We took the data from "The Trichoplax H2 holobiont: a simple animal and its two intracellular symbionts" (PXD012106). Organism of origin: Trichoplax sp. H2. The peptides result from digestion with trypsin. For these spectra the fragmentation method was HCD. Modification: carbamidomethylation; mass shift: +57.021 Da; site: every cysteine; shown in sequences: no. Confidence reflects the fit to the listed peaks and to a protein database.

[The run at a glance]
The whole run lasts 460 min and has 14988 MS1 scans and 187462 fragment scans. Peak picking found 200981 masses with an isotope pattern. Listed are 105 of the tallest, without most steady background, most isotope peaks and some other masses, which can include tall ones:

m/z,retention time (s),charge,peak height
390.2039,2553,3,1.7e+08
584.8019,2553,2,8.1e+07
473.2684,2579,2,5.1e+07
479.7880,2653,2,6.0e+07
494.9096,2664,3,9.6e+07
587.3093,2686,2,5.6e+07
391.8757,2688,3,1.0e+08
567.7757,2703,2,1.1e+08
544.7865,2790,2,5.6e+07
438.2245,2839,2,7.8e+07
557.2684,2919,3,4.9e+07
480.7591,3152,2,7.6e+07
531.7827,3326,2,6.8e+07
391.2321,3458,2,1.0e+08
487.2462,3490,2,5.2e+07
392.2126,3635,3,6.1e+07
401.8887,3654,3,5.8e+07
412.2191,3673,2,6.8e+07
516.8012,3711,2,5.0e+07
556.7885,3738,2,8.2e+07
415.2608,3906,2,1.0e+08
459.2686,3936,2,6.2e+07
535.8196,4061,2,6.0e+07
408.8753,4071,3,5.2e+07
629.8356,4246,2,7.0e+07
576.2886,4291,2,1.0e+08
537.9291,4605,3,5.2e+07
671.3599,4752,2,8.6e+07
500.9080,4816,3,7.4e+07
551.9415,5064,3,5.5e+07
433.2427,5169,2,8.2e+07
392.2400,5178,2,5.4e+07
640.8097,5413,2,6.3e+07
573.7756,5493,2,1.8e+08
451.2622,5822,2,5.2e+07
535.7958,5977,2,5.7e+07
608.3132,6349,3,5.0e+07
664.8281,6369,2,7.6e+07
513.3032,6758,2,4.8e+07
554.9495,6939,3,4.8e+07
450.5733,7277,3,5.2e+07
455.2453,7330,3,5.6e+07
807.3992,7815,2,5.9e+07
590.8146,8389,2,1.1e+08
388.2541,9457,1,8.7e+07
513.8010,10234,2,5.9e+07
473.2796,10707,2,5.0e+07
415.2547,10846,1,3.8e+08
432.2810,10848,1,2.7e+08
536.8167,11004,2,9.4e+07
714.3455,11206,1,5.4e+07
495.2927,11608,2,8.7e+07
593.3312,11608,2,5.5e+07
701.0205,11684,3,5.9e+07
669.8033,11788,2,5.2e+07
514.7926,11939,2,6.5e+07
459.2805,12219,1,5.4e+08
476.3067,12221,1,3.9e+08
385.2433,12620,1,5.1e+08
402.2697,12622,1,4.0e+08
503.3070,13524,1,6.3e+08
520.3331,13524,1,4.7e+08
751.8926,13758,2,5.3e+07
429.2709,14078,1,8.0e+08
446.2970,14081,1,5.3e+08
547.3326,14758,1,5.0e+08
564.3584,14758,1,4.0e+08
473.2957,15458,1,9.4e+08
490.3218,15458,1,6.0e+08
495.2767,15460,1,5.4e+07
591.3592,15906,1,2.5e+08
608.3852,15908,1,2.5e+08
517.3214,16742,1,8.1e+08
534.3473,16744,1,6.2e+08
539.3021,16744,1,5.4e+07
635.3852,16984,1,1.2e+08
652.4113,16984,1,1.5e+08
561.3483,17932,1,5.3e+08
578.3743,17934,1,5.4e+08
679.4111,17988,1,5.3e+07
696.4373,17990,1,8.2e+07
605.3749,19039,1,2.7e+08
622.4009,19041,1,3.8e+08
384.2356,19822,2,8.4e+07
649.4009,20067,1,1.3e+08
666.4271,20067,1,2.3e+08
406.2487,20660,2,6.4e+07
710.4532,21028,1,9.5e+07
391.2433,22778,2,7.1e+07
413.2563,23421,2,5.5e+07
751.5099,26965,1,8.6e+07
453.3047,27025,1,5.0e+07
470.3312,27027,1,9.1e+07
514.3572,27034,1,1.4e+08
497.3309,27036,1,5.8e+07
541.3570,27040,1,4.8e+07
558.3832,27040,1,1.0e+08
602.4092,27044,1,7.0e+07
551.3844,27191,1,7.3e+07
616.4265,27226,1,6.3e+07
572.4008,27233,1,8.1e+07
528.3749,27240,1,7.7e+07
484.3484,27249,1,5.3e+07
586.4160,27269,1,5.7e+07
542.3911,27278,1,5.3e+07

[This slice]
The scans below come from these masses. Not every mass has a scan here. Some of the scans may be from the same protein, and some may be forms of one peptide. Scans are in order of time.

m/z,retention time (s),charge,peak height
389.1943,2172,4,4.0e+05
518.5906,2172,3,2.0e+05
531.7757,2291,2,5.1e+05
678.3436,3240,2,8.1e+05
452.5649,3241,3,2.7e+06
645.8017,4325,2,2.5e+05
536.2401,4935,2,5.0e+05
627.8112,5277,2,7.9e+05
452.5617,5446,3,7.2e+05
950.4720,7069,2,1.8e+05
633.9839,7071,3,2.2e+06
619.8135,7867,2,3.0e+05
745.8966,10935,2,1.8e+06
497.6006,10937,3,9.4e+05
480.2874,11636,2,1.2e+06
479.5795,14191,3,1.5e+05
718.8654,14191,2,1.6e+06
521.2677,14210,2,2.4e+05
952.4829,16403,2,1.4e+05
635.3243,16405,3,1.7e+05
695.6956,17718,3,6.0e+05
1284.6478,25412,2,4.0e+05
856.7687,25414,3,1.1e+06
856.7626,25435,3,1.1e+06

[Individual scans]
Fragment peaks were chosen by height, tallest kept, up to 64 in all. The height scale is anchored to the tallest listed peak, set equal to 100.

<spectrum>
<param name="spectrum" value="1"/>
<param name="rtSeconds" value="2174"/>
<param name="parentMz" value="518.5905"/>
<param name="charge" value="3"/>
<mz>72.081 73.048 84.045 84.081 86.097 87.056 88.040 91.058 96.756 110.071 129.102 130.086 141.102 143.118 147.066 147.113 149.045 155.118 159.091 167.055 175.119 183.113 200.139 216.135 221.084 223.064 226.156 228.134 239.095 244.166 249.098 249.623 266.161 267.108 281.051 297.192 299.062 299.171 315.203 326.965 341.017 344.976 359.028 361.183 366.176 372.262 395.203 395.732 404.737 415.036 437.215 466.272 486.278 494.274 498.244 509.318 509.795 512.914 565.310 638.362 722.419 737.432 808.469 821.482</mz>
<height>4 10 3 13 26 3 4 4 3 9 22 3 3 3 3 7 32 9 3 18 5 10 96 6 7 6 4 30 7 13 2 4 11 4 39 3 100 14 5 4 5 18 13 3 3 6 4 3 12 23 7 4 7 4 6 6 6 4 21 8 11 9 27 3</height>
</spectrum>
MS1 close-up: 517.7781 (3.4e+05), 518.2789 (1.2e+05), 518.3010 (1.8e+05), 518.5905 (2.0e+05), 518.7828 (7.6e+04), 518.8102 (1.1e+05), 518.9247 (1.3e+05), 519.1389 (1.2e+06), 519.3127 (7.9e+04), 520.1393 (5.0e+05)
Sequence: KRQEWEAQHADR [90%]
Fragment ions: y1 = 175.119 | y3 = 361.183 | y4 = 498.244 | y4++ = 249.623 | precursor-NH3+++ = 512.914 | Imm-E-H2O = 84.045 | Imm-K-NH3 = 84.081 | Imm-D = 88.040 | Imm-H = 110.071 | Imm-W = 159.091
Another precursor seems to contribute: NIAVEHKPK [z=2] - y1 = 147.113 | b2 = 228.134 | y2 = 244.166 | b3 = 299.171 | y3 = 372.262 | y4 = 509.318 | y5 = 638.362 | y6 = 737.432 | y7 = 808.469

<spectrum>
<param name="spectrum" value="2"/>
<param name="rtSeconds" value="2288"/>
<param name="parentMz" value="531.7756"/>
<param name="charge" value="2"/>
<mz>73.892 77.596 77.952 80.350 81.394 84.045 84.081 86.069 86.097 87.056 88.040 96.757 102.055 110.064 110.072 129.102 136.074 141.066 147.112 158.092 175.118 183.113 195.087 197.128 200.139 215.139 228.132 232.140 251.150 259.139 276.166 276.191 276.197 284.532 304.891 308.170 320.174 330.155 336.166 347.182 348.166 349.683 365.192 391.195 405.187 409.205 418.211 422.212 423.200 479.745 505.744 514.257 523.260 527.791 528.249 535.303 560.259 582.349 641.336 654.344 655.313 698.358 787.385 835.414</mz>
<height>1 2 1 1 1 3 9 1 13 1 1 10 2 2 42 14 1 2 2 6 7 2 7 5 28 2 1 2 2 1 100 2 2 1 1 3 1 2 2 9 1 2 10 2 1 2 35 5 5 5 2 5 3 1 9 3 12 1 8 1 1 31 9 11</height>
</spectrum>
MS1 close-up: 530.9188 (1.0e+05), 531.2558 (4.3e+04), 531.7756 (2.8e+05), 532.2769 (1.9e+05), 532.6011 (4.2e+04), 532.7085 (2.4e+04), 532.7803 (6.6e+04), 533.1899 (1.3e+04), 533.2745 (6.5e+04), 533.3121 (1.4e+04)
Sequence: NLHGLHDTR [99%]
Fragment ions: y1 = 175.118 | y2 = 276.166 | y3 = 391.195 | y4 = 528.249 | y5 = 641.336 | y6 = 698.358 | y6++ = 349.683 | y7 = 835.414 | y7++ = 418.211 | b2 = 228.132 | b3 = 365.192 | b4 = 422.212 | b5 = 535.303 | b7 = 787.385 | y1-NH3 = 158.092 | y2-NH3 = 259.139 | y7-H2O++ = 409.205 | b3-H2O = 347.182 | b3-NH3 = 348.166 | b4-NH3 = 405.187 | b6-H2O = 654.344 | a1 = 87.056 | a2 = 200.139 | precursor-NH3++ = 523.260 | int(HG) = 195.087 | int(LH) = 251.150 | int(LHG) = 308.170 | int(GLHD) = 423.200 | Imm-L/I = 86.097 | Imm-D = 88.040 | Imm-H = 110.072

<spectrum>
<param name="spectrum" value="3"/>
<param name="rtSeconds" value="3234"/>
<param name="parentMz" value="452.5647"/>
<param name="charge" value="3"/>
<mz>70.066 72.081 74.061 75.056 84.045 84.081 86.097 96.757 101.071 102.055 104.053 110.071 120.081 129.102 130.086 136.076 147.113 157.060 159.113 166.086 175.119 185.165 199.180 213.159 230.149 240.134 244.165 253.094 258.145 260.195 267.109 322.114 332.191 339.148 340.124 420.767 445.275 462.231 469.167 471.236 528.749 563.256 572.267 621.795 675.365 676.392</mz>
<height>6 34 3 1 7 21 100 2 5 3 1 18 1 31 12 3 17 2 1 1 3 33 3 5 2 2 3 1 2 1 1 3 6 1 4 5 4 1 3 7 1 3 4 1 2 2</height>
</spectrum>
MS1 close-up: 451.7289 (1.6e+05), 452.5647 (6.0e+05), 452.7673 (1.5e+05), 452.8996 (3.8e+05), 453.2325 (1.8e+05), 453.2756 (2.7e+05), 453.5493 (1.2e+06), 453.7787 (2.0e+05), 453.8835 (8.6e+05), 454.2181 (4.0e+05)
Sequence: LVSDHETEIGQK [99%]
Fragment ions: y1 = 147.113 | y1++ = 74.061 | y3 = 332.191 | y4 = 445.275 | y6 = 675.365 | y8++ = 471.236 | y9++ = 528.749 | y10++ = 572.267 | y11++ = 621.795 | b2 = 213.159 | y1-H2O = 129.102 | y1-NH3 = 130.086 | y2-NH3 = 258.145 | y8-H2O++ = 462.231 | y10-H2O++ = 563.256 | a2 = 185.165 | int(DH) = 253.094 | int(HE) = 267.109 | int(SDH-H2O) = 322.114 | int(SDH) = 340.124 | int(SDHE) = 469.167 | Imm-V = 72.081 | Imm-E-H2O = 84.045 | Imm-K-NH3 = 84.081 | Imm-L/I = 86.097 | Imm-Q = 101.071 | Imm-E = 102.055 | Imm-H = 110.071

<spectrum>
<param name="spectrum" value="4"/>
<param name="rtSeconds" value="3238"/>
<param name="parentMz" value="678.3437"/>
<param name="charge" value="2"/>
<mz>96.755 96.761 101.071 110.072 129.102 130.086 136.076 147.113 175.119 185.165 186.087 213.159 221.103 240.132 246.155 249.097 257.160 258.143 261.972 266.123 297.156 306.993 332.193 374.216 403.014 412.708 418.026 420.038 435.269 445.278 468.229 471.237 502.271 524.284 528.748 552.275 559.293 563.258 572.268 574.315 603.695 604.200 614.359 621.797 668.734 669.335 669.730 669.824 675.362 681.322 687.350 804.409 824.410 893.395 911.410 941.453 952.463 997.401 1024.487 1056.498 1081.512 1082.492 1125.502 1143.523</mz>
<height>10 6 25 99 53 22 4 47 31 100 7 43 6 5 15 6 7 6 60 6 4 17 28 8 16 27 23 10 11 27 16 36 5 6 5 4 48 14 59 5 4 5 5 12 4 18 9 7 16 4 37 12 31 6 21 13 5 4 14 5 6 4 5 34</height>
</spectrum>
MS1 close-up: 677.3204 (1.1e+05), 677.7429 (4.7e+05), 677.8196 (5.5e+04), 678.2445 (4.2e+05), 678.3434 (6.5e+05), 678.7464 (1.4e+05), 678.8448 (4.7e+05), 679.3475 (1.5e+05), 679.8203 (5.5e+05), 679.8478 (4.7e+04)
The same neutral mass as scan 3, in a different charge state and at about the same time. Shared peaks include scan 3's y1, y3, y4, y6, y8++, y9++, y10++ and y11++.
Sequence: LVSDHETEIGQK [99%]
Fragment ions: y1 = 147.113 | y3 = 332.193 | y4 = 445.278 | y5 = 574.315 | y6 = 675.362 | y7 = 804.409 | y8 = 941.453 | y8++ = 471.237 | y9 = 1056.498 | y9++ = 528.748 | y10 = 1143.523 | y10++ = 572.268 | y11++ = 621.797 | b2 = 213.159 | b5 = 552.275 | b6 = 681.322 | b8 = 911.410 | b9 = 1024.487 | b10 = 1081.512 | y1-H2O = 129.102 | y1-NH3 = 130.086 | y2-H2O = 257.160 | y2-NH3 = 258.143 | y10-H2O = 1125.502 | y10-H2O++ = 563.258 | b8-H2O = 893.395 | a2 = 185.165 | a5 = 524.284 | precursor-H2O++ = 669.335 | precursor-NH3++ = 669.824 | int(GQ) = 186.087 | Imm-Q = 101.071 | Imm-H = 110.072

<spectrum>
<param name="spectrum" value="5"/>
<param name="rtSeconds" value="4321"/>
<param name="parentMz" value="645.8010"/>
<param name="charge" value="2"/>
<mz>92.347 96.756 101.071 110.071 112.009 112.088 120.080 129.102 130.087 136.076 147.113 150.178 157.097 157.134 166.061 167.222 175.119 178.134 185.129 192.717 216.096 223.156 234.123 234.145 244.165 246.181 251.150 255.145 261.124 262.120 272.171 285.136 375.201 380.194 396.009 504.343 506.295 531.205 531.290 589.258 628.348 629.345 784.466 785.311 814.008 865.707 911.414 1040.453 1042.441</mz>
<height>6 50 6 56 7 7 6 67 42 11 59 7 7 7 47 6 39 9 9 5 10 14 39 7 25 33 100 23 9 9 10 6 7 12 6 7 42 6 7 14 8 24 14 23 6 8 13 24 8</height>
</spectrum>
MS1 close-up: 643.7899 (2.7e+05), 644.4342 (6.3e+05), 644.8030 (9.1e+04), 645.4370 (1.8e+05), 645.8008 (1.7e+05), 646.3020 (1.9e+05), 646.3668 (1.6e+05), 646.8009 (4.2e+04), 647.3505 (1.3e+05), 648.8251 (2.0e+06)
Sequence: LHECNMPYVK [99%]
Fragment ions: y1 = 147.113 | y2 = 246.181 | y4 = 506.295 | y7 = 911.414 | y8 = 1040.453 | y9++ = 589.258 | b2 = 251.150 | b3 = 380.194 | b6 = 785.311 | y1-H2O = 129.102 | y1-NH3 = 130.087 | a2 = 223.156 | int(PY) = 261.124 | Imm-H = 110.071 | Imm-Y = 136.076

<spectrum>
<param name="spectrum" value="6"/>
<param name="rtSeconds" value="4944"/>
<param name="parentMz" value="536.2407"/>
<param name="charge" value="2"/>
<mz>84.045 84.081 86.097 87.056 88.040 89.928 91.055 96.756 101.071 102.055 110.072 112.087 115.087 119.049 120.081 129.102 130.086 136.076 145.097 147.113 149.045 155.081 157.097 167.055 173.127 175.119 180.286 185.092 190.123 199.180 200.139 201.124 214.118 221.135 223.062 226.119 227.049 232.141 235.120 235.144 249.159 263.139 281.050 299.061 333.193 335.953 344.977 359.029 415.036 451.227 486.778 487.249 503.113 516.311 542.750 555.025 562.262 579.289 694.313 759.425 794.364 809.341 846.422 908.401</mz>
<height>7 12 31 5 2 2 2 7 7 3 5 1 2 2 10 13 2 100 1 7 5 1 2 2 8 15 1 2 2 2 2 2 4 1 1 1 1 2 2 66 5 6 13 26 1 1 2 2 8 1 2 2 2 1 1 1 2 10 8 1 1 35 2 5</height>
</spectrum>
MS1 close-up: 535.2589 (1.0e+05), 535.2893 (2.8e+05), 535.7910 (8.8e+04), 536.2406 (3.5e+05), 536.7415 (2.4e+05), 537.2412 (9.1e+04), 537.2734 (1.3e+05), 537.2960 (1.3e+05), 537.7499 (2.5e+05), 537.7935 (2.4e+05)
Sequence: YVDDQFER [99%]
Fragment ions: y1 = 175.119 | y3 = 451.227 | y4 = 579.289 | y5 = 694.313 | y6 = 809.341 | y7 = 908.401 | b2 = 263.139 | y4-NH3 = 562.262 | a2 = 235.144 | Imm-E-H2O = 84.045 | Imm-D = 88.040 | Imm-Q = 101.071 | Imm-E = 102.055 | Imm-R-NH3 = 112.087 | Imm-F = 120.081 | Imm-Y = 136.076

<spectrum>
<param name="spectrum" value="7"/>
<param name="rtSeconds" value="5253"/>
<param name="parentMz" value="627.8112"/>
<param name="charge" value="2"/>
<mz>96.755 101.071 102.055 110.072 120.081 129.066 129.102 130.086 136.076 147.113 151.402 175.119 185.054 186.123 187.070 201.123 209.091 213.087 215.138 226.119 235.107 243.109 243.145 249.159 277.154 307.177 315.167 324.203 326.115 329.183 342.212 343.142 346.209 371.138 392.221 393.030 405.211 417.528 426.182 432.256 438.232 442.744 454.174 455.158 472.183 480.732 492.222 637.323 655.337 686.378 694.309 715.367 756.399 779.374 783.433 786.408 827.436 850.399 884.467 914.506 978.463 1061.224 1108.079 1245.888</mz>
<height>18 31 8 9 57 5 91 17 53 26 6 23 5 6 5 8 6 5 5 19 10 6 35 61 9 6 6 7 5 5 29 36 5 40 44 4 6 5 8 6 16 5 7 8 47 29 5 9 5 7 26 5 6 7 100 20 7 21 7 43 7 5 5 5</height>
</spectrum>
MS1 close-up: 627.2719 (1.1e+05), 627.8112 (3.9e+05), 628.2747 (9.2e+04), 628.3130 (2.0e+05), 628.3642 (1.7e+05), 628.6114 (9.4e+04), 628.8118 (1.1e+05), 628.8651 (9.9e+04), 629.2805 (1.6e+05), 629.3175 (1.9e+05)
Sequence: YLQAEM[+15.9949]ASGIR [99%]
Fragment ions: y1 = 175.119 | y4 = 432.256 | y7 = 779.374 | y8 = 850.399 | y9 = 978.463 | b2 = 277.154 | b3 = 405.211 | y5-H2O++ = 243.145 | y7-CH4SO = 715.367 | y8-CH4SO = 786.408 | y9-H2O++ = 480.732 | a2 = 249.159 | int(ASGI) = 329.183 | Imm-Q = 101.071 | Imm-E = 102.055 | Imm-Y = 136.076

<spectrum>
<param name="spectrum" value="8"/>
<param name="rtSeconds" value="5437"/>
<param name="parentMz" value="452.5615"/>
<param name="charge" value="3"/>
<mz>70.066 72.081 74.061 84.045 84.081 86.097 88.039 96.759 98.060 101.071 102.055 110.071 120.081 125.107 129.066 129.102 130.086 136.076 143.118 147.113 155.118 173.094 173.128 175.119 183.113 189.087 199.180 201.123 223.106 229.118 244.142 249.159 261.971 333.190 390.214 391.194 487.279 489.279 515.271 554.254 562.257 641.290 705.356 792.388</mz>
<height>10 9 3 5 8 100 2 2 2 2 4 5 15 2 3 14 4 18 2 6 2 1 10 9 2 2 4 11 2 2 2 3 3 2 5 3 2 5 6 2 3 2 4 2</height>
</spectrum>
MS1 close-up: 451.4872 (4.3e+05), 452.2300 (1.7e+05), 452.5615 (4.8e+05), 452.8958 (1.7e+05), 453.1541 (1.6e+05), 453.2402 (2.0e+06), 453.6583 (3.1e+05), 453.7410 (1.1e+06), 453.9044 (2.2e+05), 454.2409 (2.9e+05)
Sequence: NRPFLSSYTDR [70%]
Fragment ions: y1 = 175.119 | y3 = 391.194 | y4 = 554.254 | y5 = 641.290 | b4 = 515.271 | a4 = 487.279 | Imm-P = 70.066 | Imm-T = 74.061 | Imm-L/I = 86.097 | Imm-D = 88.039 | Imm-F = 120.081 | Imm-Y = 136.076
Another precursor seems to contribute: LSSEVGWK [z=2] - y1 = 147.113 | b2 = 201.123 | y2 = 333.190 | y3 = 390.214 | y4 = 489.279 | y6 = 705.356 | y7 = 792.388

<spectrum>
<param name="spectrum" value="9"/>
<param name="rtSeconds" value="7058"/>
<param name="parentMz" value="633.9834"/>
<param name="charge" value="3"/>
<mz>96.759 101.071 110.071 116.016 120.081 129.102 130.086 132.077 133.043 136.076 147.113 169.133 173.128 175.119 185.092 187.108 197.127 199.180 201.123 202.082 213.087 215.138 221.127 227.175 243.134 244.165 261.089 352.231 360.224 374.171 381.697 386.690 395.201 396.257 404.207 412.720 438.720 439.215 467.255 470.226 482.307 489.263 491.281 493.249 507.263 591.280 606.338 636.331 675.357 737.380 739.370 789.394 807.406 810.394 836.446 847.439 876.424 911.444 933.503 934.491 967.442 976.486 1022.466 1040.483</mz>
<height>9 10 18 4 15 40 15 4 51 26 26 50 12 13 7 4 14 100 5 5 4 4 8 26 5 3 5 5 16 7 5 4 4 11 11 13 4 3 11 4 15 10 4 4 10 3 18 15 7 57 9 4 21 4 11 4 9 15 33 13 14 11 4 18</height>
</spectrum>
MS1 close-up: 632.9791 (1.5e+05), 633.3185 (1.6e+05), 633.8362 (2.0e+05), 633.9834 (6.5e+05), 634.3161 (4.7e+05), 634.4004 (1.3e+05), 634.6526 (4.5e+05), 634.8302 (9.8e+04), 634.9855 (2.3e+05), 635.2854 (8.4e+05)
Sequence: LGQHAVSNCPVTFENVK [99%]
Fragment ions: y1 = 147.113 | y3 = 360.224 | y4 = 489.263 | y5 = 636.331 | y6 = 737.380 | y7 = 836.446 | y8 = 933.503 | y8++ = 467.255 | b5 = 507.263 | b6 = 606.338 | b8 = 807.406 | b8++ = 404.207 | b9 = 967.442 | y1-H2O = 129.102 | y1-NH3 = 130.086 | b7-H2O = 675.357 | b8-H2O = 789.394 | b8-H2O++ = 395.201 | Imm-Q = 101.071 | Imm-H = 110.071 | Imm-F = 120.081 | Imm-C(cam) = 133.043

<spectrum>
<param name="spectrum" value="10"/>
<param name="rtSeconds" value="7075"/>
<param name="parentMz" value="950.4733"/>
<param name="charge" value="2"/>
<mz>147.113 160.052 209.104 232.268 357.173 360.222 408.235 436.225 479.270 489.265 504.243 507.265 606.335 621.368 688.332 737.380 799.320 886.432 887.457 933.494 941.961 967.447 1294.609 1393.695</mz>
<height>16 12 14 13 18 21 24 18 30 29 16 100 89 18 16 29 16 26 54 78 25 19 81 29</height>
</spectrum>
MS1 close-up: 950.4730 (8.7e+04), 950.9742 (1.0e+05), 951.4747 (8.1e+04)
Same neutral mass as scan 9, in a different charge state and at about the same time. Shared peaks include that scan's b5, b6, b9, y1, y3, y4, y6 and y8.
Sequence: LGQHAVSNCPVTFENVK [99%]
Fragment ions: y1 = 147.113 | y3 = 360.222 | y4 = 489.265 | y6 = 737.380 | y8 = 933.494 | y11 = 1294.609 | b4 = 436.225 | b5 = 507.265 | b6 = 606.335 | b9 = 967.447 | y12-H2O++ = 688.332 | a4 = 408.235 | a5 = 479.270 | precursor-NH3++ = 941.961 | int(HA) = 209.104

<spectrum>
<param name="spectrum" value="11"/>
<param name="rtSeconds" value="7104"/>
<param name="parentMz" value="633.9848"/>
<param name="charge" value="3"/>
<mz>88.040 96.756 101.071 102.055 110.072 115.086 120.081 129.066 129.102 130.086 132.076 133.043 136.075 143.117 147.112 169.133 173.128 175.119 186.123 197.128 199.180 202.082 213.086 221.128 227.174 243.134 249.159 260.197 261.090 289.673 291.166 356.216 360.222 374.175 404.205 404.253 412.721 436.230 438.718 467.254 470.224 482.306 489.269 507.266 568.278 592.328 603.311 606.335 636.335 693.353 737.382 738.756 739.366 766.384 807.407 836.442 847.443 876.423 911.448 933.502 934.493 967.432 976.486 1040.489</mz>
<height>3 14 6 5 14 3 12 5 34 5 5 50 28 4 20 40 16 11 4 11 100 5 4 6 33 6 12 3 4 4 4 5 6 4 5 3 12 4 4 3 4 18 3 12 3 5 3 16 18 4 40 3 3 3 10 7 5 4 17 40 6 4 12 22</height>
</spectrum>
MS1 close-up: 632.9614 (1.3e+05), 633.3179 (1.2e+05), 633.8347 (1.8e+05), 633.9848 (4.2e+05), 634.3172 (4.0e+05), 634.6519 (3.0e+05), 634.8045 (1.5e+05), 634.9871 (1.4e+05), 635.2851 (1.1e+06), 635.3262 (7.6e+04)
The same neutral mass as scan 10, in a different charge state and at about the same time. Shared peaks include scan 10's b5, b6, b9, y1, y3, y4, y6 and y8.
Sequence: LGQHAVSNCPVTFENVK [99%]
Fragment ions: y1 = 147.112 | y3 = 360.222 | y4 = 489.269 | y5 = 636.335 | y6 = 737.382 | y7 = 836.442 | y8 = 933.502 | y8++ = 467.254 | b4 = 436.230 | b5 = 507.266 | b6 = 606.335 | b8 = 807.407 | b8++ = 404.205 | b9 = 967.432 | y1-H2O = 129.102 | y1-NH3 = 130.086 | a2 = 143.117 | Imm-Q = 101.071 | Imm-E = 102.055 | Imm-H = 110.072 | Imm-F = 120.081 | Imm-C(cam) = 133.043

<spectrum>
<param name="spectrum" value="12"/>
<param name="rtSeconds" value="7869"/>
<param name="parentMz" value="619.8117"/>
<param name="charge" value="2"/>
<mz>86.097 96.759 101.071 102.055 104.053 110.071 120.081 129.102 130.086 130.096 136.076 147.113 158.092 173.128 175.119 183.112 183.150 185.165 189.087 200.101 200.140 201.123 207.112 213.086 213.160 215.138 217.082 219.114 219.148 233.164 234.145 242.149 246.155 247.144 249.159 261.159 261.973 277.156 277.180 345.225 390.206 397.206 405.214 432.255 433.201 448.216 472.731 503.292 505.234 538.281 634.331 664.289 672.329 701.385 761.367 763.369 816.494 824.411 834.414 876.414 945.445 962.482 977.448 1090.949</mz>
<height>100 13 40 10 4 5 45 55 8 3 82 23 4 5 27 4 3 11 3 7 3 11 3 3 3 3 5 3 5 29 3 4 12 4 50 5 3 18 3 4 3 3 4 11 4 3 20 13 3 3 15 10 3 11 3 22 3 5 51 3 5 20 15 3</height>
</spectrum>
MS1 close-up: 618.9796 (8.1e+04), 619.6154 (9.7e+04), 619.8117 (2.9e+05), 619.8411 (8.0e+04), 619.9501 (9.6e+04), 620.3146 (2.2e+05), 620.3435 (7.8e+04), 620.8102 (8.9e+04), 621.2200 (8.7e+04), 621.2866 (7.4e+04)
Compared with scan 7, this peptide measures about 16.00 Da lighter. Shared peaks include that scan's b2, b3, y1 and y4. Shifted by that mass: scan 7's y7 to 763.369, y8 to 834.414, y9 to 962.482.
Sequence: YLQAEMASGIR [99%]
Fragment ions: y1 = 175.119 | y3 = 345.225 | y4 = 432.255 | y5 = 503.292 | y6 = 634.331 | y7 = 763.369 | y8 = 834.414 | y9 = 962.482 | y10++ = 538.281 | b2 = 277.156 | b3 = 405.214 | y1-NH3 = 158.092 | y9-NH3 = 945.445 | y9-H2O++ = 472.731 | a2 = 249.159 | int(QA) = 200.101 | int(LQ) = 242.149 | Imm-L/I = 86.097 | Imm-Q = 101.071 | Imm-E = 102.055 | Imm-M = 104.053 | Imm-Y = 136.076

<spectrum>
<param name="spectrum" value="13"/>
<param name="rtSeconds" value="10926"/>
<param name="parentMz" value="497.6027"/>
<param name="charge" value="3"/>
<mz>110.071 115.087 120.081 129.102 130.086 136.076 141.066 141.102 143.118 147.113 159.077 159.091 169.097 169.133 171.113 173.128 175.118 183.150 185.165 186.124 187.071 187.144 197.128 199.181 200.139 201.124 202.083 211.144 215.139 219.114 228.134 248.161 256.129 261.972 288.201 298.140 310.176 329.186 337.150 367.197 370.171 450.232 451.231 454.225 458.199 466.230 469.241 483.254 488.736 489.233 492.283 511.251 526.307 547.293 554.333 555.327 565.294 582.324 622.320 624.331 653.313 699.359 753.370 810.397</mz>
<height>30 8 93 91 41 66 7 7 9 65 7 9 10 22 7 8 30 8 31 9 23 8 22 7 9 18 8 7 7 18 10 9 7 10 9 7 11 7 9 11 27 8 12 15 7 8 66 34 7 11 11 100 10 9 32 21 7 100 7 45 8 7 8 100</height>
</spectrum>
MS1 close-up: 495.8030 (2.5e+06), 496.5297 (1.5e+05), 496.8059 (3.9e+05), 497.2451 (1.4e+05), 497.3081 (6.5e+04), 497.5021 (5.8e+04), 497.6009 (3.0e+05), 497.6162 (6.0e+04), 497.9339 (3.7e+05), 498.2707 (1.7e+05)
Sequence: VPASNIVGEIGSGYK [90%]
Fragment ions: y1 = 147.113 | y2 = 310.176 | y3 = 367.197 | y4 = 454.225 | y5 = 511.251 | y5++ = 256.129 | y6 = 624.331 | y7 = 753.370 | y8 = 810.397 | b2 = 197.128 | b5 = 469.241 | b6 = 582.324 | y1-H2O = 129.102 | y1-NH3 = 130.086 | b5-H2O = 451.231 | b6-NH3 = 565.294 | a2 = 169.133 | a6 = 554.333 | int(AS-H2O) = 141.066 | int(PA-CO) = 141.102 | int(IG-CO) = 143.118 | int(AS) = 159.077 | int(PA) = 169.097 | int(IG) = 171.113 | int(GE) = 187.071 | int(NI-CO) = 200.139 | int(SN) = 202.083 | int(NI) = 228.134 | int(PASN) = 370.171 | int(PASNI) = 483.254 | Imm-Y = 136.076

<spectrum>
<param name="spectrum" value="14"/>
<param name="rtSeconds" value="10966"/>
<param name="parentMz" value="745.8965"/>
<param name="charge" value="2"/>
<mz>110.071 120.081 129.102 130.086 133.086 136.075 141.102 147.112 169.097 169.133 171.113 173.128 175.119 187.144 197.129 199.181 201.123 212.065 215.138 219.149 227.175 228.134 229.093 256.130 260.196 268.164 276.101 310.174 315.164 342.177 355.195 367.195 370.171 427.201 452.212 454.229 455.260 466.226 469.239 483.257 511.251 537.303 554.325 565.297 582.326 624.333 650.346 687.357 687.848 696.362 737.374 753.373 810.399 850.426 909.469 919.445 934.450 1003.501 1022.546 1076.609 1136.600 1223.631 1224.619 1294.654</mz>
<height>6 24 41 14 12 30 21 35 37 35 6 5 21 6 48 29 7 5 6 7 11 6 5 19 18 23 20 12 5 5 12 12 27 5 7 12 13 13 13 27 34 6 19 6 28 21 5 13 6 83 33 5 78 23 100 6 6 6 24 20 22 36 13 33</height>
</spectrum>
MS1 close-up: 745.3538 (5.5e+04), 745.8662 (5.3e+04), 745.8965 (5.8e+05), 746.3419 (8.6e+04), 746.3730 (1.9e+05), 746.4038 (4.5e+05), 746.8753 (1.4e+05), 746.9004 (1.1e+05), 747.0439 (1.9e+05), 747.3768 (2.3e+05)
Same neutral mass as scan 13, at another charge. The peaks in common include that scan's y1, y2, y3, y4, y5, y6, y7 and y8.
Sequence: VPASNIVGEIGSGYK [99%]
Fragment ions: y1 = 147.112 | y2 = 310.174 | y3 = 367.195 | y4 = 454.229 | y5 = 511.251 | y6 = 624.333 | y7 = 753.373 | y8 = 810.399 | y9 = 909.469 | y10 = 1022.546 | y11 = 1136.600 | y12 = 1223.631 | y13 = 1294.654 | y14++ = 696.362 | b2 = 197.129 | b3 = 268.164 | b4 = 355.195 | b5 = 469.239 | b6 = 582.326 | y1-H2O = 129.102 | y1-NH3 = 130.086 | y14-H2O++ = 687.357 | y14-NH3++ = 687.848 | b5-NH3 = 452.212 | b6-NH3 = 565.297 | b9-NH3 = 850.426 | a2 = 169.133 | a6 = 554.325 | precursor-NH3++ = 737.374 | int(PA-CO) = 141.102 | int(PA) = 169.097 | int(IG) = 171.113 | int(NI) = 228.134 | int(PAS) = 256.130 | int(SNI) = 315.164 | int(PASN) = 370.171 | int(PASNI) = 483.257 | Imm-Y = 136.075

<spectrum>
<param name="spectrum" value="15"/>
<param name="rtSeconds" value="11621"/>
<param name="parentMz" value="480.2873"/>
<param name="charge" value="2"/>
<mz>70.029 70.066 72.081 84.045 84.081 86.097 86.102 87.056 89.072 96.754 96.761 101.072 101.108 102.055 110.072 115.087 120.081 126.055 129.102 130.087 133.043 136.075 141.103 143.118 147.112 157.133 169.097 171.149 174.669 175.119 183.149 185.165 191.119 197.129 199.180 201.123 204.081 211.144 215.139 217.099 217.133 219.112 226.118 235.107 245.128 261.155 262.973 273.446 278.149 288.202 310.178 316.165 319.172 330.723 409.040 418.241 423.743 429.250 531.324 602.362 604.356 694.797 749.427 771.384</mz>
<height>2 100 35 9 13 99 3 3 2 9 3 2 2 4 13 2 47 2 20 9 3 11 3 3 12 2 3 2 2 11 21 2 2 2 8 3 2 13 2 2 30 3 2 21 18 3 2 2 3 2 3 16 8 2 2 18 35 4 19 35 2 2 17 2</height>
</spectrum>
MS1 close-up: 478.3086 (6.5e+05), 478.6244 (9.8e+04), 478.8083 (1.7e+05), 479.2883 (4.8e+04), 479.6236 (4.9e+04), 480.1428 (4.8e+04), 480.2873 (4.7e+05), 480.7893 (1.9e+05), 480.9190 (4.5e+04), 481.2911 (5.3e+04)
Sequence: LPFAIVGSR [99%]
Fragment ions: y1 = 175.119 | y3 = 319.172 | y4 = 418.241 | y5 = 531.324 | y6 = 602.362 | y7 = 749.427 | y8++ = 423.743 | b2 = 211.144 | b4 = 429.250 | a2 = 183.149 | int(FA-CO) = 191.119 | int(PF-CO) = 217.133 | int(FA) = 219.112 | int(PF) = 245.128 | int(PFA) = 316.165 | Imm-P = 70.066 | Imm-V = 72.081 | Imm-L/I = 86.097 | Imm-F = 120.081

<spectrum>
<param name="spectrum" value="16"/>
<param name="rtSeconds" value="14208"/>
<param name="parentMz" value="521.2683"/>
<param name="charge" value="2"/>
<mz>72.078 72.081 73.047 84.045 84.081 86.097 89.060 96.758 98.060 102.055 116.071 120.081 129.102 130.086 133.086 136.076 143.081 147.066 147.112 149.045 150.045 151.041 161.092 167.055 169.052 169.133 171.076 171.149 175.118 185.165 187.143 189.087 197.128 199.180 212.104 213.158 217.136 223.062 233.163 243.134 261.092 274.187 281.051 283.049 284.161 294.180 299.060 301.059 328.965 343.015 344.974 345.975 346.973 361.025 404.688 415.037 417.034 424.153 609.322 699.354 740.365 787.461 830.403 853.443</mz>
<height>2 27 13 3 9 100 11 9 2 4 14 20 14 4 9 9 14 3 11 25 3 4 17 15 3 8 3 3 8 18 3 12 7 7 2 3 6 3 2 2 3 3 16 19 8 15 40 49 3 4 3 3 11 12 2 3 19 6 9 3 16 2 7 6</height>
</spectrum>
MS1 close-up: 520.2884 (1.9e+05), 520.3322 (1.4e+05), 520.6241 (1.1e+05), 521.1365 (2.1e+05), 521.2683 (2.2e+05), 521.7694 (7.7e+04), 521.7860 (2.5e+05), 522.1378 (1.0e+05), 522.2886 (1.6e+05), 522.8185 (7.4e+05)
Sequence: STLMDSLFK [99%]
Fragment ions: y1 = 147.112 | y2 = 294.180 | y5 = 609.322 | y6 = 740.365 | y7 = 853.443 | b2 = 189.087 | y1-H2O = 129.102 | y1-NH3 = 130.086 | b2-H2O = 171.076 | b3-H2O = 284.161 | a2 = 161.092 | Imm-K-NH3 = 84.081 | Imm-L/I = 86.097 | Imm-F = 120.081

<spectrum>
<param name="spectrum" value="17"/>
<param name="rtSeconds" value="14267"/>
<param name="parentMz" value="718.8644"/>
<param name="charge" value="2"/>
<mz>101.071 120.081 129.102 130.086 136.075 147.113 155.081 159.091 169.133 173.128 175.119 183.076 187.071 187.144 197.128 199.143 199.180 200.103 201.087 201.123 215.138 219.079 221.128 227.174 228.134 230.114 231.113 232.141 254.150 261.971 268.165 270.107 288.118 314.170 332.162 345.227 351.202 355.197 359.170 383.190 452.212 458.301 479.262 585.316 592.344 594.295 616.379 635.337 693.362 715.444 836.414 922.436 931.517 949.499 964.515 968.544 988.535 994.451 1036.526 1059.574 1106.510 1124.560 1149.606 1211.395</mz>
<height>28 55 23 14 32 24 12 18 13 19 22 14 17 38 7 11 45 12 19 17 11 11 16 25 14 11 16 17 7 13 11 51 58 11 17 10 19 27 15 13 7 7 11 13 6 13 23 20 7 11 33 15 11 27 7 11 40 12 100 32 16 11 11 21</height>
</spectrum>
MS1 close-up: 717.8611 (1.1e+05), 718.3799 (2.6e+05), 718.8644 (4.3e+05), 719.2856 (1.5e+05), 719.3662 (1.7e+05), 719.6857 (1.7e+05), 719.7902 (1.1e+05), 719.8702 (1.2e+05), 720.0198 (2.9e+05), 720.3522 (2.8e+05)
Sequence: ADTISIDELQGFK [99%]
Fragment ions: y1 = 147.113 | y3 = 351.202 | y4 = 479.262 | y5 = 592.344 | y7 = 836.414 | y8 = 949.499 | y9 = 1036.526 | y10 = 1149.606 | b2 = 187.071 | b3 = 288.118 | y1-H2O = 129.102 | y1-NH3 = 130.086 | b3-H2O = 270.107 | b4-H2O = 383.190 | Imm-Q = 101.071 | Imm-F = 120.081

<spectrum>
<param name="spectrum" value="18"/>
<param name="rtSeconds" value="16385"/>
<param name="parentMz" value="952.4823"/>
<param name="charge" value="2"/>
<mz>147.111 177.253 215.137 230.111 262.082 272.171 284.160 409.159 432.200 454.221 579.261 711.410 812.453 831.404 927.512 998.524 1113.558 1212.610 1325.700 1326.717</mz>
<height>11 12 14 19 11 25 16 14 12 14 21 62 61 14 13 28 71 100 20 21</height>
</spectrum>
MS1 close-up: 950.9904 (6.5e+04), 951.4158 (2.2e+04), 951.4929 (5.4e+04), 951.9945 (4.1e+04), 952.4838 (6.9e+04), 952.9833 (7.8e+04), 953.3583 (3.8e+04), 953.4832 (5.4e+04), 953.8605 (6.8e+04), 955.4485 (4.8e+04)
Sequence: GITCFIVDADTPGVSVPR [90%]
Fragment ions: y2 = 272.171 | y7 = 711.410 | y8 = 812.453 | y10 = 998.524 | y11 = 1113.558 | y12 = 1212.610 | y13 = 1325.700 | b5 = 579.261 | int(IT) = 215.137 | int(SVP) = 284.160

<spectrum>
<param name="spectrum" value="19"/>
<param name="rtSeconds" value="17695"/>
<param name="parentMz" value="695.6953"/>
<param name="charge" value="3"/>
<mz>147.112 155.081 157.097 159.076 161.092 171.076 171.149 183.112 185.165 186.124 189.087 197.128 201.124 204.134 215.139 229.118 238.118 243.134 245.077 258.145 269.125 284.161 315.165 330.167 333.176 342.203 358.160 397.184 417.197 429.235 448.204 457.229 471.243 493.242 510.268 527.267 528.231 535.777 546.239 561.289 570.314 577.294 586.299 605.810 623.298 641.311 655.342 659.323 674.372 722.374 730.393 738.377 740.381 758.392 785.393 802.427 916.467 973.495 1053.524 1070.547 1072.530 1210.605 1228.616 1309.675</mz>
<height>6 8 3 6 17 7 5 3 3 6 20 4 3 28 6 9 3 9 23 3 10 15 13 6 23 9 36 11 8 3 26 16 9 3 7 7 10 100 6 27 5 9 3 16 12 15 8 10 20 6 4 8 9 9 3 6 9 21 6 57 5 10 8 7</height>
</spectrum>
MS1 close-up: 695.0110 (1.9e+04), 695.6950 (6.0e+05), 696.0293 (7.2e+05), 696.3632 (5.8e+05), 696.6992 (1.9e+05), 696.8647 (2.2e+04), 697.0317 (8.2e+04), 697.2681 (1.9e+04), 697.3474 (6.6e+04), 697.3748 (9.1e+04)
Sequence: none found

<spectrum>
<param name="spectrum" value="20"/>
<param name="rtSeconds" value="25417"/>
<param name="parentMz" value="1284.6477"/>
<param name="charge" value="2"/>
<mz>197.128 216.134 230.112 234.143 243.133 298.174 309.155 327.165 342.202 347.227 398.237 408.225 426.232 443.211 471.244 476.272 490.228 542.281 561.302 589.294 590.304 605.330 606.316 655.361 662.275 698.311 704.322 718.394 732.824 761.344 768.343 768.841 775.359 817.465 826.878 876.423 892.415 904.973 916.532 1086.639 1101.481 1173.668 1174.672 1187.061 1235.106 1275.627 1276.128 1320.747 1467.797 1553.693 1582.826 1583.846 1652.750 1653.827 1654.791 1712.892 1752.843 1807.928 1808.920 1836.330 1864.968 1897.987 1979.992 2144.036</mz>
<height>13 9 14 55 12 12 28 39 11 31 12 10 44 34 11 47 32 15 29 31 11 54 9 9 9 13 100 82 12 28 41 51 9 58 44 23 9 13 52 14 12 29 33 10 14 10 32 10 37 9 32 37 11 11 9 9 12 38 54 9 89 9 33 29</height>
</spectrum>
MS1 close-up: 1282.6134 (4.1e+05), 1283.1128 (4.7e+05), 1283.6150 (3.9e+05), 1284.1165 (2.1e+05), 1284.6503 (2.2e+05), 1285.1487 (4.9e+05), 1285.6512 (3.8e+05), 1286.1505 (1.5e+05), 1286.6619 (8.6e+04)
Sequence: VPTQYDGPGADFFSAVVVIEEISK [99%]
Fragment ions: y2 = 234.143 | y3 = 347.227 | y4 = 476.272 | y6 = 718.394 | y7 = 817.465 | y8 = 916.532 | y10 = 1086.639 | y11 = 1173.668 | y12 = 1320.747 | y13 = 1467.797 | y14 = 1582.826 | y17 = 1807.928 | y18 = 1864.968 | y19 = 1979.992 | y23++ = 1235.106 | b2 = 197.128 | b3 = 298.174 | b4 = 426.232 | b5 = 589.294 | b6 = 704.322 | b7 = 761.344 | b11 = 1101.481 | b15 = 1553.693 | b16 = 1652.750 | y2-H2O = 216.134 | b4-H2O = 408.225 | a4 = 398.237 | a5 = 561.302 | precursor-H2O++ = 1275.627 | precursor-NH3++ = 1276.128 | int(TQ) = 230.112 | int(IE) = 243.133 | int(PTQ-H2O) = 309.155 | int(PTQ) = 327.165 | int(VIE) = 342.202 | int(VIEE) = 471.244 | int(PTQY) = 490.228 | int(PTQYDG) = 662.275 | y11 M+1 = 1174.672 | y17 M+1 = 1808.920

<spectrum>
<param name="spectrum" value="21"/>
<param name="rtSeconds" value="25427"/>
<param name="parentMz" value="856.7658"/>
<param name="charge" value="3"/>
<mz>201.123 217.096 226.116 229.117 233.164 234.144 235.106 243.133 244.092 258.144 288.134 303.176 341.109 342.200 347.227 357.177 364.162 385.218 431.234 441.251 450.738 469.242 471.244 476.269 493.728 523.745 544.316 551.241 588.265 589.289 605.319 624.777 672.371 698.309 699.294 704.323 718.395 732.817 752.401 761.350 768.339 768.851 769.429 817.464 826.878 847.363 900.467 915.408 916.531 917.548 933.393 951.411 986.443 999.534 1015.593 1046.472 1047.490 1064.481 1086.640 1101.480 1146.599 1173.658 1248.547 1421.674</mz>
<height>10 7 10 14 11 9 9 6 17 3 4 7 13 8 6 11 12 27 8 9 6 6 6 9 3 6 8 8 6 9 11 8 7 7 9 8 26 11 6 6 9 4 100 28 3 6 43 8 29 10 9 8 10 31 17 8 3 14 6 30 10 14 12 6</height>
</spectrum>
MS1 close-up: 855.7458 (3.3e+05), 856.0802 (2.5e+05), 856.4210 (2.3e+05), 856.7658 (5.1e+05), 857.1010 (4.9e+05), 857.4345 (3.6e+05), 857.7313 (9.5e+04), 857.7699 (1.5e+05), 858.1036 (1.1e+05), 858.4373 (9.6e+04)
The same neutral mass as scan 20, at another charge and at about the same time. The peaks in common include scan 20's y2, y3, y4, y6, y7, y8, y10 and y11.
Sequence: VPTQYDGPGADFFSAVVVIEEISK [98%]
Fragment ions: y2 = 234.144 | y3 = 347.227 | y4 = 476.269 | y5 = 605.319 | y6 = 718.395 | y7 = 817.464 | y8 = 916.531 | y9 = 1015.593 | y10 = 1086.640 | y11 = 1173.658 | b5 = 589.289 | b6 = 704.323 | b7 = 761.350 | b9 = 915.408 | b10 = 986.443 | b11 = 1101.480 | b12 = 1248.547 | int(PGA) = 226.116 | int(GAD) = 244.092 | int(SAV) = 258.144 | int(VIE) = 342.200 | int(VIEE) = 471.244

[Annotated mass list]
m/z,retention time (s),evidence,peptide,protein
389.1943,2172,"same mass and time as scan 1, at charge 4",KRQEWEAQHADR,Septin (B3RY64)
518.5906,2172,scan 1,KRQEWEAQHADR,Septin (B3RY64)
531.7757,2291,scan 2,NLHGLHDTR,Septin (B3RY64)
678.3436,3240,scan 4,LVSDHETEIGQK,G-protein coupled receptors family 2 profile 2 domain-containing protein (B3S035)
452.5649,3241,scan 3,LVSDHETEIGQK,G-protein coupled receptors family 2 profile 2 domain-containing protein (B3S035)
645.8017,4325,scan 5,LHECNMPYVK,"Short/branched chain specific acyl-CoA dehydrogenase, mitochondrial (B3SDC7)"
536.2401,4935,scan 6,YVDDQFER,Septin (B3RY64)
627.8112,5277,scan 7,YLQAEM[+15.9949]ASGIR,Septin (B3RY64)
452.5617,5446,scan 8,NRPFLSSYTDR (uncertain),"G-protein coupled receptors family 2 profile 2 domain-containing protein (B3S035), if the peptide is right"
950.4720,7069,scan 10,LGQHAVSNCPVTFENVK,"Short/branched chain specific acyl-CoA dehydrogenase, mitochondrial (B3SDC7)"
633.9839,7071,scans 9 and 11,LGQHAVSNCPVTFENVK,"Short/branched chain specific acyl-CoA dehydrogenase, mitochondrial (B3SDC7)"
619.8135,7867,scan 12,YLQAEMASGIR,Septin (B3RY64)
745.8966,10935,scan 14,VPASNIVGEIGSGYK,"Short/branched chain specific acyl-CoA dehydrogenase, mitochondrial (B3SDC7)"
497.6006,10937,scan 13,VPASNIVGEIGSGYK,"Short/branched chain specific acyl-CoA dehydrogenase, mitochondrial (B3SDC7)"
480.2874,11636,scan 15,LPFAIVGSR,Septin (B3RY64)
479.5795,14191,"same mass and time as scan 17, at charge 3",ADTISIDELQGFK,Septin (B3RY64)
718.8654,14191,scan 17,ADTISIDELQGFK,Septin (B3RY64)
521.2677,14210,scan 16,STLMDSLFK,Septin (B3RY64)
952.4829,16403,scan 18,GITCFIVDADTPGVSVPR,"Short/branched chain specific acyl-CoA dehydrogenase, mitochondrial (B3SDC7)"
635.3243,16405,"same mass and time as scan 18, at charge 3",GITCFIVDADTPGVSVPR,"Short/branched chain specific acyl-CoA dehydrogenase, mitochondrial (B3SDC7)"
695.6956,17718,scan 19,unassigned,-
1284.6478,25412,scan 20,VPTQYDGPGADFFSAVVVIEEISK,"Short/branched chain specific acyl-CoA dehydrogenase, mitochondrial (B3SDC7)"
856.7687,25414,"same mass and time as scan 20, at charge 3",VPTQYDGPGADFFSAVVVIEEISK,"Short/branched chain specific acyl-CoA dehydrogenase, mitochondrial (B3SDC7)"
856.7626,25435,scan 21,VPTQYDGPGADFFSAVVVIEEISK,"Short/branched chain specific acyl-CoA dehydrogenase, mitochondrial (B3SDC7)"

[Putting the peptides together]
- Scans 1, 2, 6, 7, 12, 15, 16 and 17: 7 peptides of Septin (TRIADDRAFT_63948, B3RY64, Trichoplax adhaerens). These scans cover residues 54-62, 121-148, 187-199, 234-242 and 397-408 of its 410 residues.
- Scans 5, 9, 10, 11, 13, 14, 18, 20 and 21: 5 peptides of Short/branched chain specific acyl-CoA dehydrogenase, mitochondrial (TRIADDRAFT_33900, B3SDC7, Trichoplax adhaerens). These scans cover residues 48-71, 172-189, 194-225 and 297-306 of its 374 residues.